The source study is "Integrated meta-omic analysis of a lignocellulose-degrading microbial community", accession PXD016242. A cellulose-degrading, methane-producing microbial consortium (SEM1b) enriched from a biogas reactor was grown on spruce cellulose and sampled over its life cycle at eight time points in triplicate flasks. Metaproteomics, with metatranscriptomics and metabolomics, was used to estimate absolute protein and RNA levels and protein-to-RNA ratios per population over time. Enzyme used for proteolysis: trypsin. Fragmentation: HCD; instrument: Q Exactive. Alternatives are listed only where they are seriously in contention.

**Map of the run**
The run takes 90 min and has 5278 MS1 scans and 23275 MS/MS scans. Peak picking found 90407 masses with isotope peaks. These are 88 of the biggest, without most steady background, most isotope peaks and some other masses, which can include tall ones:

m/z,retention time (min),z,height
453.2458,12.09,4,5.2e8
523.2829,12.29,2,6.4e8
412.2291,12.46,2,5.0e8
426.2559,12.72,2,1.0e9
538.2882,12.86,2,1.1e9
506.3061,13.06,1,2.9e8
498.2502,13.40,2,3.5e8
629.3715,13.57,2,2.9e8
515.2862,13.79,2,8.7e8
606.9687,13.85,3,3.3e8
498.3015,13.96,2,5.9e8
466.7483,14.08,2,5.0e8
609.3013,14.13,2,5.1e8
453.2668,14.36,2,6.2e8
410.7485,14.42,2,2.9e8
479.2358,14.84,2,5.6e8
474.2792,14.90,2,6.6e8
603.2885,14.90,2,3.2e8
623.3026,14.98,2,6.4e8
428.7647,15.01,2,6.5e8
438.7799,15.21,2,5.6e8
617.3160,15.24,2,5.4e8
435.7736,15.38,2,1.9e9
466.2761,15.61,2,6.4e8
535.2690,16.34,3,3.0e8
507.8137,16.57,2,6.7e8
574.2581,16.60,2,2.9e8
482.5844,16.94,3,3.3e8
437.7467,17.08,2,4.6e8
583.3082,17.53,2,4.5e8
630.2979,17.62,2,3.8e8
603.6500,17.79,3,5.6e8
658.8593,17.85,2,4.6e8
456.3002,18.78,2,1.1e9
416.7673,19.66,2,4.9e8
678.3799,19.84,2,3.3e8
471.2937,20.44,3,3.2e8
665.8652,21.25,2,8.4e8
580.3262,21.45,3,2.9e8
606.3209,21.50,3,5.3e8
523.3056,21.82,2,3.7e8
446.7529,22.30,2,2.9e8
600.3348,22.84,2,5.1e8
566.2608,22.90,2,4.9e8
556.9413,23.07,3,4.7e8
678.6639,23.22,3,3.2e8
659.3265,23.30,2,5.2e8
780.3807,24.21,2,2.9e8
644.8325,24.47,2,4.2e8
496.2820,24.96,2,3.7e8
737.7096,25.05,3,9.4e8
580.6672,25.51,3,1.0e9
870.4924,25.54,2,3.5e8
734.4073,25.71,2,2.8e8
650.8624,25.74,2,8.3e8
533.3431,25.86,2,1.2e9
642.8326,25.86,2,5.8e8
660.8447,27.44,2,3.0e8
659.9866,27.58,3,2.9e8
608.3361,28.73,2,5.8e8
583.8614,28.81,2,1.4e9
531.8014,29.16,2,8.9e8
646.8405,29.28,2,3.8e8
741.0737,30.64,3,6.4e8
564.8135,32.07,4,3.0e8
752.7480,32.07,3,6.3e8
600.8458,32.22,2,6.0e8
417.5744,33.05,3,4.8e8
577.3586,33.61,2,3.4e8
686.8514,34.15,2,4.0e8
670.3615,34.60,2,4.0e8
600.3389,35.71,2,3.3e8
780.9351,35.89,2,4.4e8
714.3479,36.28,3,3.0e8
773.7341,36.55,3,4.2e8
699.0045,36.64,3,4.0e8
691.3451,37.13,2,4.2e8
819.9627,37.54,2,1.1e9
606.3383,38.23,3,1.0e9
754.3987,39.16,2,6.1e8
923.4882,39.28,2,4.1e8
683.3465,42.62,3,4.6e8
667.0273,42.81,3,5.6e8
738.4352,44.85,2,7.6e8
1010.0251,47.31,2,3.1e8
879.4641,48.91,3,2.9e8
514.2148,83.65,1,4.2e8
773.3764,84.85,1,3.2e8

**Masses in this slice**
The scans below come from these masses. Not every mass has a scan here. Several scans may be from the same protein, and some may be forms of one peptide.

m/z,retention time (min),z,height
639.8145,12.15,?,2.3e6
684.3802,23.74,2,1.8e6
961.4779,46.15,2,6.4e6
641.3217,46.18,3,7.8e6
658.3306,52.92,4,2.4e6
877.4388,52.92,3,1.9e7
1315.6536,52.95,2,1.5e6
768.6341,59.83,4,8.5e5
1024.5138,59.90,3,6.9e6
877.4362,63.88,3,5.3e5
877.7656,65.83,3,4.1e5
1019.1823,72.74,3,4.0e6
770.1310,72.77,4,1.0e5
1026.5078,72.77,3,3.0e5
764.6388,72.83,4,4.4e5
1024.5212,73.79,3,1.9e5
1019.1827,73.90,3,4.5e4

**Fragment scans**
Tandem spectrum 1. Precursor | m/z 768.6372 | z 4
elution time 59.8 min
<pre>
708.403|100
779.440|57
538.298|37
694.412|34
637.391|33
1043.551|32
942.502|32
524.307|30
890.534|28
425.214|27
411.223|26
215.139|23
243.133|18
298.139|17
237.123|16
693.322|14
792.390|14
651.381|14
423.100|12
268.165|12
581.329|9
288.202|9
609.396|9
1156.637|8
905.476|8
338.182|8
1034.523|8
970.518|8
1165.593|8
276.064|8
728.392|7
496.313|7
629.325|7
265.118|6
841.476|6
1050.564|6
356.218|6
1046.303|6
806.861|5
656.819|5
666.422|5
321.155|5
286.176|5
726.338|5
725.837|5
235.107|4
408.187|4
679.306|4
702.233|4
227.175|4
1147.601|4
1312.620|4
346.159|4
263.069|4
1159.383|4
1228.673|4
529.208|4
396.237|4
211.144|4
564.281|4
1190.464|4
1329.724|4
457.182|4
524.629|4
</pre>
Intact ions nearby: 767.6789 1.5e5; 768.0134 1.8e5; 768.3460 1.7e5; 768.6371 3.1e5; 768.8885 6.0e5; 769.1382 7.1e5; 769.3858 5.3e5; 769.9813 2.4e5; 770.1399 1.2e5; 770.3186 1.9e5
Peptide call: LPAELLGPVC[Carbamidomethyl]DM[Oxidation]C[Carbamidomethyl]SALTAITYAGILSYR
Conf.: 99%
Fragment assignments:
211.14 b2
215.14 internal LT
227.18 internal LL
235.11 internal YA
237.12 internal TY-28
243.13 internal EL
263.07 internal DM[Oxidation]
265.12 internal TY
268.17 internal LGP
276.06 internal C[Carbamidomethyl]D
286.18 internal ALT
298.14 internal PAE
321.16 y2-17
338.18 y2
356.22 internal ELL
408.19 y3-17
411.22 b4
423.10 internal C[Carbamidomethyl]DM[Oxidation]
425.21 y3
496.31 a5
524.31 b5
538.30 y4
581.33 internal PAELLG
609.40 a6
637.39 b6
651.38 y5
666.42 a7
694.41 b7
708.40 y6
779.44 y7
890.53 b9
942.50 y8
1043.55 y9
1050.56 b10
1156.64 y10
1165.59 b11
1312.62 b12

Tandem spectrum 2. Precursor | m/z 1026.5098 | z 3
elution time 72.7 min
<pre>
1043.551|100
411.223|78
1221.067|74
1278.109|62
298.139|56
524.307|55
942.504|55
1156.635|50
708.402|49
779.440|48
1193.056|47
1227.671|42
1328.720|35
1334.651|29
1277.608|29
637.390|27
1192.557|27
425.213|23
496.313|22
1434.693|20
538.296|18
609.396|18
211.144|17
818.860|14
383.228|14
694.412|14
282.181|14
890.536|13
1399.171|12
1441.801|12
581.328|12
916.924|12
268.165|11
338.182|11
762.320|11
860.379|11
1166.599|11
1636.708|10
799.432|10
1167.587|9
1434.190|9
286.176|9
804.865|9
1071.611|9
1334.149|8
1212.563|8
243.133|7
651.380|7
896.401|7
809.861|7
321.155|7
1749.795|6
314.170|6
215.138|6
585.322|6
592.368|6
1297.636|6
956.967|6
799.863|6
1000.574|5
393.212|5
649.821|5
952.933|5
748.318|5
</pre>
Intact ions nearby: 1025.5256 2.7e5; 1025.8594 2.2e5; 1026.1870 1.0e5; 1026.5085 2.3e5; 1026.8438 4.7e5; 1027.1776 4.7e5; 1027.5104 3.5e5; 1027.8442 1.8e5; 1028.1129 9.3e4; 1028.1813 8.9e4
Compared with scan 1, the neutral mass is about 5.99 Da heavier. Shared peaks include that scan's y3, y4, y5, y6, y7, y8, y9 and y10.
Peptide call: LPAELLGPVC[Carbamidomethyl]DMC[Carbamidomethyl]SALTAITYAGILSYR plus a sodium ion in place of a proton (+21.982 Da), site not determined
Conf.: 90%
Fragment assignments:
211.14 b2
215.14 internal LT
243.13 internal EL
268.17 internal LGP
282.18 b3
286.18 internal ALT
298.14 internal PAE
314.17 internal AEL
321.16 y2-17
338.18 y2
383.23 a4
393.21 b4-18
411.22 b4
425.21 y3
496.31 a5
524.31 b5
538.30 y4
581.33 internal PAELLG
609.40 a6
637.39 b6
651.38 y5
694.41 b7
708.40 y6
779.44 y7
890.54 b9
942.50 y8
1043.55 y9
1156.64 y10
1192.56 y21^2
1193.06 y21^2 13C
1221.07 y22^2
1227.67 y11
1277.61 y23^2
1278.11 y23^2 13C
1328.72 y12
1334.15 y24^2
1434.19 y26^2
1434.69 y26^2 13C
1441.80 y13
1636.71 b15
1749.80 b16

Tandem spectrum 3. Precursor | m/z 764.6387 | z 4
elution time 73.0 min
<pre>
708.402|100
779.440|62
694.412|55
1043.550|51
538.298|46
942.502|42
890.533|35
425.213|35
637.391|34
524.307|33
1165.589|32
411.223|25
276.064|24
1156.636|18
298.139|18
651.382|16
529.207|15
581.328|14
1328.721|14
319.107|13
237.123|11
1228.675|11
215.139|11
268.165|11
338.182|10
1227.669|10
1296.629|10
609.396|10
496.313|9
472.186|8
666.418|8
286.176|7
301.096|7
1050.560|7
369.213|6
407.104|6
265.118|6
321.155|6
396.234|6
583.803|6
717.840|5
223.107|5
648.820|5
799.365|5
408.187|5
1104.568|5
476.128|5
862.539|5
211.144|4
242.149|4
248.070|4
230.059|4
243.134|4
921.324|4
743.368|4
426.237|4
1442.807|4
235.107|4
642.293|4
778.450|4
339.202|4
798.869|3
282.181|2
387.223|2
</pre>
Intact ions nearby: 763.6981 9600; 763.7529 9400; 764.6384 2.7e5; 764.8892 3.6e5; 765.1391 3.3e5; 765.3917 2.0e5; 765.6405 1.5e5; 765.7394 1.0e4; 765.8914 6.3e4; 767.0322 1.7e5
Relative to scan 1, this peptide measures about 15.99 Da lighter. Shared peaks include scan 1's y3, y4, y5, y6, y7, y8, y9 and y10. Shifted by that mass: scan 1's b12 to 1296.63.
Peptide call: LPAELLGPVC[Carbamidomethyl]DMC[Carbamidomethyl]SALTAITYAGILSYR
Conf.: 99%
Fragment assignments:
211.14 b2
215.14 internal LT
230.06 internal C[Carbamidomethyl]S-18
235.11 internal YA
237.12 internal TY-28
242.15 internal AGI
243.13 internal EL
248.07 internal C[Carbamidomethyl]S
265.12 internal TY
268.17 internal LGP
276.06 internal C[Carbamidomethyl]D
282.18 b3
286.18 internal ALT
298.14 internal PAE
301.10 internal C[Carbamidomethyl]SA-18
319.11 internal C[Carbamidomethyl]SA
321.16 y2-17
338.18 y2
387.22 internal TAIT
407.10 internal C[Carbamidomethyl]DM
408.19 y3-17
411.22 b4
425.21 y3
472.19 internal PVC[Carbamidomethyl]D
496.31 a5
524.31 b5
538.30 y4
581.33 internal PAELLG
609.40 a6
637.39 b6
651.38 y5
666.42 a7
694.41 b7
708.40 y6
779.44 y7
862.54 a9
890.53 b9
942.50 y8
1043.55 y9
1050.56 b10
1156.64 y10
1165.59 b11
1227.67 y11
1228.68 y11 13C
1296.63 b12
1328.72 y12

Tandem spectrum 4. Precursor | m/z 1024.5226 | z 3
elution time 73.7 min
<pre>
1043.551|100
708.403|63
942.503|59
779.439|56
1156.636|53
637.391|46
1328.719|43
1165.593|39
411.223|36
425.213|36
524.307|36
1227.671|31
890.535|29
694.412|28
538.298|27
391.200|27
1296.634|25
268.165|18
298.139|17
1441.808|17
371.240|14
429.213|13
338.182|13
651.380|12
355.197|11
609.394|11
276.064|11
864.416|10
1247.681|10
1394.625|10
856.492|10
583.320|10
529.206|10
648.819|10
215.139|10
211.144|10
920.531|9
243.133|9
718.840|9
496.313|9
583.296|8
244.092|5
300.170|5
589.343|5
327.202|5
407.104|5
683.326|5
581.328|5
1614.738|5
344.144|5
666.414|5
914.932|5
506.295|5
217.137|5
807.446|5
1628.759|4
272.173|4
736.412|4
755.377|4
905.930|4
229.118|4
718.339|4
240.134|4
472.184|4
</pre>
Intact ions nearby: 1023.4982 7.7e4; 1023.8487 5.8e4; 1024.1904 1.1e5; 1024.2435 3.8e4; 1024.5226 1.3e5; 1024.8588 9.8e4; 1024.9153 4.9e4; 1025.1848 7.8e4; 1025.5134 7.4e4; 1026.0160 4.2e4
Same neutral mass as scan 1, in a different charge state, but 14 min later. Shared peaks include that scan's y3, y4, y5, y6, y7, y8, y9 and y10.
Peptide call: LPAELLGPVC[Carbamidomethyl]DM[Oxidation]C[Carbamidomethyl]SALTAITYAGILSYR
Conf.: 90%
Fragment assignments:
211.14 b2
215.14 internal LT
243.13 internal EL
268.17 internal LGP
276.06 internal C[Carbamidomethyl]D
298.14 internal PAE
338.18 y2
411.22 b4
425.21 y3
472.18 internal PVC[Carbamidomethyl]D
496.31 a5
506.30 b5-18
524.31 b5
538.30 y4
581.33 internal PAELLG
609.39 a6
637.39 b6
651.38 y5
666.41 a7
694.41 b7
708.40 y6
779.44 y7
890.54 b9
942.50 y8
1043.55 y9
1156.64 y10
1165.59 b11
1227.67 y11
1328.72 y12
1441.81 y13

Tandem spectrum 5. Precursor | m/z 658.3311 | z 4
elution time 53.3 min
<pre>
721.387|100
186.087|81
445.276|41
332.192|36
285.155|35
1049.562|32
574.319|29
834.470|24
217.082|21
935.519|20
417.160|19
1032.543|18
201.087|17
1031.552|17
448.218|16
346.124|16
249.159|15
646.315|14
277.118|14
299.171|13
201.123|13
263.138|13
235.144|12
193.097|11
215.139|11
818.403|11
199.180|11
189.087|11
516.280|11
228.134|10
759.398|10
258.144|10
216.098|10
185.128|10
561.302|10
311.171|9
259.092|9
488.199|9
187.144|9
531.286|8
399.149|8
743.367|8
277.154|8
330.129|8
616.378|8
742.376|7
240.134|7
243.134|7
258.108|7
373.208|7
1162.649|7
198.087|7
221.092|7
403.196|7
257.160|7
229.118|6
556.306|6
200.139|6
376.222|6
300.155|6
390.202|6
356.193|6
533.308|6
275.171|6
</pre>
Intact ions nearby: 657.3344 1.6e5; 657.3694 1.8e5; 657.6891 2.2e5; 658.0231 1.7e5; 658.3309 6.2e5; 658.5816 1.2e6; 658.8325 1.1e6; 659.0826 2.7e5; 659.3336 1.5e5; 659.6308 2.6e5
Peptide call: GQVYIAEGYASEEAINTLFELGQK
Conf.: 99%
Fragment assignments:
185.13 internal IA
186.09 b2
187.14 internal TL-28
189.09 internal SE-28
193.10 internal GY-28
198.09 internal NT-18
200.14 internal QV-28
201.09 internal AE
215.14 internal TL
216.10 internal NT
217.08 internal SE
221.09 internal GY
228.13 internal QV
235.14 internal VY-28
243.13 internal EL
249.16 internal YI-28
257.16 a3
258.11 internal AEG
258.14 y2-17
259.09 internal EE
263.14 internal VY
275.17 y2
277.12 internal FE
277.15 internal YI
285.16 b3
299.17 internal AIN
300.16 internal ELG
330.13 internal EEA
332.19 y3
346.12 internal SEE
376.22 internal VYI
390.20 internal LFE
417.16 internal ASEE
445.28 y4
448.22 b4
516.28 y9-18^2
533.31 a5
556.31 y5-18
561.30 b5
574.32 y5
721.39 y6
743.37 b7-18
818.40 b8
834.47 y7
935.52 y8
1031.55 y9-18
1032.54 y9-17
1049.56 y9
1162.65 y10

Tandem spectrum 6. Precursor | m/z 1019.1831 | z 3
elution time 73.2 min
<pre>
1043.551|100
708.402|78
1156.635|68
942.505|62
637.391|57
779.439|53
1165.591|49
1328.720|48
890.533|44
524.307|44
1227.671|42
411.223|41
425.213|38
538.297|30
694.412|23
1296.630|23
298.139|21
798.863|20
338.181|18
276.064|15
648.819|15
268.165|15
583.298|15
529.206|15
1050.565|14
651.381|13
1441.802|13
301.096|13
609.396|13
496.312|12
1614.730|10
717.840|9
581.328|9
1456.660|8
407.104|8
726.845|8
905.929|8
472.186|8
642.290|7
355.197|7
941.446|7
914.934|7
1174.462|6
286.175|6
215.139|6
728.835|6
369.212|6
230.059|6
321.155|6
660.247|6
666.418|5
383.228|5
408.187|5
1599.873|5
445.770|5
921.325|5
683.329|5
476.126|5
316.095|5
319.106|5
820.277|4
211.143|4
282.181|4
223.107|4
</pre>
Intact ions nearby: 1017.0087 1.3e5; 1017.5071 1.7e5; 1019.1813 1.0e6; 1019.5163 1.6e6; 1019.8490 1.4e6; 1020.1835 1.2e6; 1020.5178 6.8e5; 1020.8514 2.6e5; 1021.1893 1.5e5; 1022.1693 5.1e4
The same neutral mass as scan 3, in a different charge state and at about the same time. Recurring here: that scan's y5, y6, y7, y8, y9, y10, y11 and y12.
Peptide call: LPAELLGPVC[Carbamidomethyl]DMC[Carbamidomethyl]SALTAITYAGILSYR
Conf.: 85%
Not ruled out: PLAELLGPVC[Carbamidomethyl]DMC[Carbamidomethyl]SALTAITYAGILSYR (10%)
Two adjacent residues could be the other way round.
Fragment assignments, taking the likeliest candidate:
211.14 b2
215.14 internal LT
268.17 internal LGP
276.06 internal C[Carbamidomethyl]D
282.18 b3
286.18 internal ALT
298.14 internal PAE
301.10 internal C[Carbamidomethyl]SA-18
319.11 internal C[Carbamidomethyl]SA
321.16 y2-17
338.18 y2
383.23 a4
407.10 internal C[Carbamidomethyl]DM
408.19 y3-17
411.22 b4
425.21 y3
472.19 internal PVC[Carbamidomethyl]D
496.31 a5
524.31 b5
538.30 y4
581.33 internal PAELLG
609.40 a6
637.39 b6
651.38 y5
666.42 a7
694.41 b7
708.40 y6
779.44 y7
890.53 b9
942.51 y8
1043.55 y9
1050.57 b10
1156.64 y10
1165.59 b11
1227.67 y11
1296.63 b12
1328.72 y12
1441.80 y13
1456.66 b13
1599.87 y15
1614.73 b15

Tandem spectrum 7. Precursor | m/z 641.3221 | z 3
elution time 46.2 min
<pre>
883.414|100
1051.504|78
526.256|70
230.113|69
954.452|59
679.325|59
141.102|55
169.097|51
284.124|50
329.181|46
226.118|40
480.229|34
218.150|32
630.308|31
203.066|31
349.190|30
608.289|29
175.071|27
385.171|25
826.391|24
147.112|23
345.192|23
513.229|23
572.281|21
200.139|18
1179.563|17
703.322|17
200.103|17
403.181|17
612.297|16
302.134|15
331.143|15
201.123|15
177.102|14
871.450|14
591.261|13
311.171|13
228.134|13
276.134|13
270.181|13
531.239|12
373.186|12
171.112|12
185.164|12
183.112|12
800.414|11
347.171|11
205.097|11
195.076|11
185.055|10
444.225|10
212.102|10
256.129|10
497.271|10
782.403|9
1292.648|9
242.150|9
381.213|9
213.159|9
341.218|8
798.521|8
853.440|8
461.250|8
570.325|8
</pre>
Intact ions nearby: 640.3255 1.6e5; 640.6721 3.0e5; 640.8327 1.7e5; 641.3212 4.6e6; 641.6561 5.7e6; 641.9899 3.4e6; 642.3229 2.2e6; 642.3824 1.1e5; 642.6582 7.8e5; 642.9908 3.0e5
Peptide call: DSVTQVLGAPAGFAQMMAK
Conf.: 99%
Fragment assignments:
141.10 internal AP-28
147.11 y1
169.10 internal AP
171.11 internal LG
175.07 a2
177.10 internal GF-28
185.06 b2-18
185.16 internal VL-28
200.10 internal AQ
200.14 y2-18
201.12 y2-17
203.07 b2
205.10 internal GF
212.10 internal TQ-18
213.16 internal VL
218.15 y2
226.12 internal GAP
228.13 internal QV
230.11 internal TQ
242.15 internal LGA
270.18 internal VLG
276.13 internal AGF
284.12 b3-18
302.13 b3
311.17 internal VTQ-18
329.18 internal VTQ
331.14 internal AQM
341.22 internal QVL
347.17 internal FAQ
349.19 y3
373.19 internal PAGF
385.17 b4-18
403.18 b4
444.23 internal PAGFA
480.23 y4
513.23 b5-18
526.26 y10^2
531.24 b5
572.28 internal PAGFAQ
591.26 y5-17
608.29 y5
612.30 b6-18
630.31 b6
679.33 y6
782.40 b8-18
800.41 b8
826.39 y7
853.44 b9-18
871.45 b9
883.41 y8
954.45 y9
1051.50 y10
1179.56 y12
1292.65 y13

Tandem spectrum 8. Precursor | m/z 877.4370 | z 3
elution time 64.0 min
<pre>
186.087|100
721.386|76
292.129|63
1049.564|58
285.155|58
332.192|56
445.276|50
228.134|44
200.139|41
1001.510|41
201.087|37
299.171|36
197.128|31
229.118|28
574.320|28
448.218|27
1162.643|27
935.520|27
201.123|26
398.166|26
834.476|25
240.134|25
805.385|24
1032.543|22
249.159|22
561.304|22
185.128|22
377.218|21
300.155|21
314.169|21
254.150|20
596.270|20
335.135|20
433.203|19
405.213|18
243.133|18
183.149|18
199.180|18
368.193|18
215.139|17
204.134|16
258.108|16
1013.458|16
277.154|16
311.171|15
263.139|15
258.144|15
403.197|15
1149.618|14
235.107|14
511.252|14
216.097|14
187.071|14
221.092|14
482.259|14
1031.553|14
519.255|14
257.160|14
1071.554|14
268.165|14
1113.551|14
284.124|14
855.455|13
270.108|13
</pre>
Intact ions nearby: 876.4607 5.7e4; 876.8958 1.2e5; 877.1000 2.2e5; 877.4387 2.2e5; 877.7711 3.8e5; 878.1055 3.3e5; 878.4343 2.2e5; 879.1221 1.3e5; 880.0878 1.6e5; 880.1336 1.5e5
The same neutral mass as scan 5, at another charge, but 11 min later. Recurring here: scan 5's y3, y4, y5, y6, y7, y8, y9 and y10.
Peptide call: GQVYIAEGYASEEAINTLFELGQK
Conf.: 99%
Fragment assignments:
186.09 b2
257.16 a3
258.11 internal AEG
258.14 y2-17
285.16 b3
292.13 internal GYA
299.17 internal AIN
300.16 internal ELG
314.17 internal IAE
332.19 y3
445.28 y4
448.22 b4
561.30 b5
574.32 y5
721.39 y6
834.48 y7
935.52 y8
1031.55 y9-18
1032.54 y9-17
1049.56 y9
1162.64 y10

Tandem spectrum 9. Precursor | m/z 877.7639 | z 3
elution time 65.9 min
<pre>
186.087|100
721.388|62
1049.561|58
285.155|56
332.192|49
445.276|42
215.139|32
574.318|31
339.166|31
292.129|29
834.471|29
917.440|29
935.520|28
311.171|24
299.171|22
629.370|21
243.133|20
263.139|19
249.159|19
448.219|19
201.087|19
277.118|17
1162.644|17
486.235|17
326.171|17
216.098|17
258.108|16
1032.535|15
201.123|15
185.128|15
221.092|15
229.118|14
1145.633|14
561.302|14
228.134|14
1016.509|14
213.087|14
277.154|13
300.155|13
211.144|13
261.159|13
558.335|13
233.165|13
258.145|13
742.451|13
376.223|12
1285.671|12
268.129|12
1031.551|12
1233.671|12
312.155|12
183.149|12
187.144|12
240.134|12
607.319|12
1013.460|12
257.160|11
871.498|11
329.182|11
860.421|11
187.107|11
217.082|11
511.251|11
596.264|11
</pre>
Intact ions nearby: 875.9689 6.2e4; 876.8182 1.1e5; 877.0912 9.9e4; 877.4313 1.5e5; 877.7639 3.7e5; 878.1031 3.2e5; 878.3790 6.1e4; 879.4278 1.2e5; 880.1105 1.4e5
Peptide call: GQVYIAEGYASEEAINTLFELGQK with an M+1 precursor
Conf.: 30%
Fragment assignments:
185.13 internal IA
186.09 b2
187.14 internal TL-28
201.09 internal AE
215.14 internal TL
216.10 internal NT
217.08 internal SE
221.09 internal GY
228.13 internal QV
233.17 internal LF-28
243.13 internal EL
249.16 internal YI-28
257.16 a3
258.11 internal AEG
258.15 y2-17
261.16 internal LF
263.14 internal VY
268.13 b3-17
277.12 internal FE
277.15 internal YI
285.16 b3
292.13 internal GYA
299.17 internal AIN
300.16 internal ELG
311.17 internal INT-18
329.18 internal INT
332.19 y3
376.22 internal VYI
445.28 y4
448.22 b4
561.30 b5
574.32 y5
721.39 y6
834.47 y7
935.52 y8
1031.55 y9-18
1032.54 y9-17
1049.56 y9
1162.64 y10
1233.67 y11

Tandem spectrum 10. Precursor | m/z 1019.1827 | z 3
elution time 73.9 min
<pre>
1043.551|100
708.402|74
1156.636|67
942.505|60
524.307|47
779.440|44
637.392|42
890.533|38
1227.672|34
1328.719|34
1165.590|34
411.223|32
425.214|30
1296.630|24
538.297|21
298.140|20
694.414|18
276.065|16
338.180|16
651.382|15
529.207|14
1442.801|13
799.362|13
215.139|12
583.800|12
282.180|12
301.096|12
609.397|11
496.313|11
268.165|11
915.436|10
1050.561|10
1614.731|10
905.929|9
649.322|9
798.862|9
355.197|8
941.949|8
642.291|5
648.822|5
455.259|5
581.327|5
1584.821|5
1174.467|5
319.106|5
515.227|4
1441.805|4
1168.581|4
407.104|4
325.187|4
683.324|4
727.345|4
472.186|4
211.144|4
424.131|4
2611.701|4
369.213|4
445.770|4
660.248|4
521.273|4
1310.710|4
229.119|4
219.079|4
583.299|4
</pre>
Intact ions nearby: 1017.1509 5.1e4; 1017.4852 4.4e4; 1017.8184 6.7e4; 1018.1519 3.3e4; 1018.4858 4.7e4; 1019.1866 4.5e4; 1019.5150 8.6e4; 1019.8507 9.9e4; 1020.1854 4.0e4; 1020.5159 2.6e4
The same neutral mass as scan 3, at another charge. The peaks in common include that scan's y5, y6, y7, y8, y9, y10, y11 and y12.
Peptide call: LPAELLGPVC[Carbamidomethyl]DMC[Carbamidomethyl]SALTAITYAGILSYR
Conf.: 95%
Fragment assignments:
211.14 b2
215.14 internal LT
268.17 internal LGP
276.07 internal C[Carbamidomethyl]D
282.18 b3
298.14 internal PAE
301.10 internal C[Carbamidomethyl]SA-18
319.11 internal C[Carbamidomethyl]SA
338.18 y2
407.10 internal C[Carbamidomethyl]DM
411.22 b4
425.21 y3
472.19 internal PVC[Carbamidomethyl]D
496.31 a5
521.27 y4-17
524.31 b5
538.30 y4
581.33 internal PAELLG
609.40 a6
637.39 b6
651.38 y5
694.41 b7
708.40 y6
779.44 y7
890.53 b9
942.51 y8
1043.55 y9
1050.56 b10
1156.64 y10
1165.59 b11
1227.67 y11
1296.63 b12
1310.71 y12-18
1328.72 y12
1441.81 y13
1614.73 b15

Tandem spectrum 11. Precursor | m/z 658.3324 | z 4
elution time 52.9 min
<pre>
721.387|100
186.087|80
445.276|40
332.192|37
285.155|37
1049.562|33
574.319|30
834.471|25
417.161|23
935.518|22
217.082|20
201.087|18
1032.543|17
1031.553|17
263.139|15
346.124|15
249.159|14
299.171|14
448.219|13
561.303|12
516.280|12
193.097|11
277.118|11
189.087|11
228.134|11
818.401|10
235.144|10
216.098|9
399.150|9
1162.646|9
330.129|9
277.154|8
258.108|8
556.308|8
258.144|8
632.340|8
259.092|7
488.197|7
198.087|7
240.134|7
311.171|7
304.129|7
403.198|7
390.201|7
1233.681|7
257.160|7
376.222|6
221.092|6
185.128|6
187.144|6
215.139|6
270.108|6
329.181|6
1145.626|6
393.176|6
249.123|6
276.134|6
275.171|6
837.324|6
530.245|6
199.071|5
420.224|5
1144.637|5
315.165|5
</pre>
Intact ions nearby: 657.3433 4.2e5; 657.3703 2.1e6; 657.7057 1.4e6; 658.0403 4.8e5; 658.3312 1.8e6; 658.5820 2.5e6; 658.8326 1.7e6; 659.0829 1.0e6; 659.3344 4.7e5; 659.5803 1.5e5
Same precursor as scan 5 and at about the same time. Shared peaks include that scan's y3, y4, y5, y6, y7, y8, y9 and y10.
Peptide call: GQVYIAEGYASEEAINTLFELGQK
Conf.: 99%
Fragment assignments:
185.13 internal IA
186.09 b2
187.14 internal TL-28
189.09 internal SE-28
193.10 internal GY-28
198.09 internal NT-18
199.07 internal SE-18
201.09 internal AE
215.14 internal TL
216.10 internal NT
217.08 internal SE
221.09 internal GY
228.13 internal QV
235.14 internal VY-28
249.12 internal FE-28
249.16 internal YI-28
257.16 a3
258.11 internal AEG
258.14 y2-17
259.09 internal EE
263.14 internal VY
275.17 y2
277.12 internal FE
277.15 internal YI
285.16 b3
299.17 internal AIN
311.17 internal INT-18
315.17 y3-17
329.18 internal INT
330.13 internal EEA
332.19 y3
346.12 internal SEE
376.22 internal VYI
390.20 internal LFE
417.16 internal ASEE
420.22 a4
445.28 y4
448.22 b4
516.28 y9-18^2
556.31 y5-18
561.30 b5
574.32 y5
632.34 b6
721.39 y6
818.40 b8
834.47 y7
935.52 y8
1031.55 y9-18
1032.54 y9-17
1049.56 y9
1144.64 y10-18
1145.63 y10-17
1162.65 y10
1233.68 y11

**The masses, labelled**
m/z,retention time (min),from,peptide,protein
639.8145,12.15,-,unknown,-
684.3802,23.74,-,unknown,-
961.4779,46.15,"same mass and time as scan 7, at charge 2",DSVTQVLGAPAGFAQMMAK,hmd
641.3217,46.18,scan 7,DSVTQVLGAPAGFAQMMAK,hmd
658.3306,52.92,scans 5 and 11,GQVYIAEGYASEEAINTLFELGQK,hmd
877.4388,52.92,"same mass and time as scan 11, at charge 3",GQVYIAEGYASEEAINTLFELGQK,hmd
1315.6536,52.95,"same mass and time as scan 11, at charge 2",GQVYIAEGYASEEAINTLFELGQK,hmd
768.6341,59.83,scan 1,LPAELLGPVC[Carbamidomethyl]DM[Oxidation]C[Carbamidomethyl]SALTAITYAGILSYR,hmd
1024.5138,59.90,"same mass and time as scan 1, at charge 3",LPAELLGPVC[Carbamidomethyl]DM[Oxidation]C[Carbamidomethyl]SALTAITYAGILSYR,hmd
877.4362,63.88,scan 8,GQVYIAEGYASEEAINTLFELGQK,hmd
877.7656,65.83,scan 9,GQVYIAEGYASEEAINTLFELGQK with an M+1 precursor (only a guess),"hmd, if the peptide is right"
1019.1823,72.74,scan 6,LPAELLGPVC[Carbamidomethyl]DMC[Carbamidomethyl]SALTAITYAGILSYR,hmd
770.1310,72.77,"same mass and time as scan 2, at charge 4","LPAELLGPVC[Carbamidomethyl]DMC[Carbamidomethyl]SALTAITYAGILSYR and a sodium ion in place of a proton (+21.982 Da), position not fixed by the fragments",hmd
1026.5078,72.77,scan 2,LPAELLGPVC[Carbamidomethyl]DMC[Carbamidomethyl]SALTAITYAGILSYR + a sodium ion in place of a proton (+21.982 Da) (site open),hmd
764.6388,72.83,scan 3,LPAELLGPVC[Carbamidomethyl]DMC[Carbamidomethyl]SALTAITYAGILSYR,hmd
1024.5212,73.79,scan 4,LPAELLGPVC[Carbamidomethyl]DM[Oxidation]C[Carbamidomethyl]SALTAITYAGILSYR,hmd
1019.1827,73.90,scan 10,LPAELLGPVC[Carbamidomethyl]DMC[Carbamidomethyl]SALTAITYAGILSYR,hmd

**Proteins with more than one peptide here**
- Scans 1, 2, 3, 4, 5, 6, 7, 8, 10 and 11: 3 peptides of 5,10-methenyltetrahydromethanopterin hydrogenase (hmd, O27211, Methanothermobacter thermautotrophicus). These scans cover residues 212-235 and 243-289 of its 344 residues. Scan 9 may belong here too.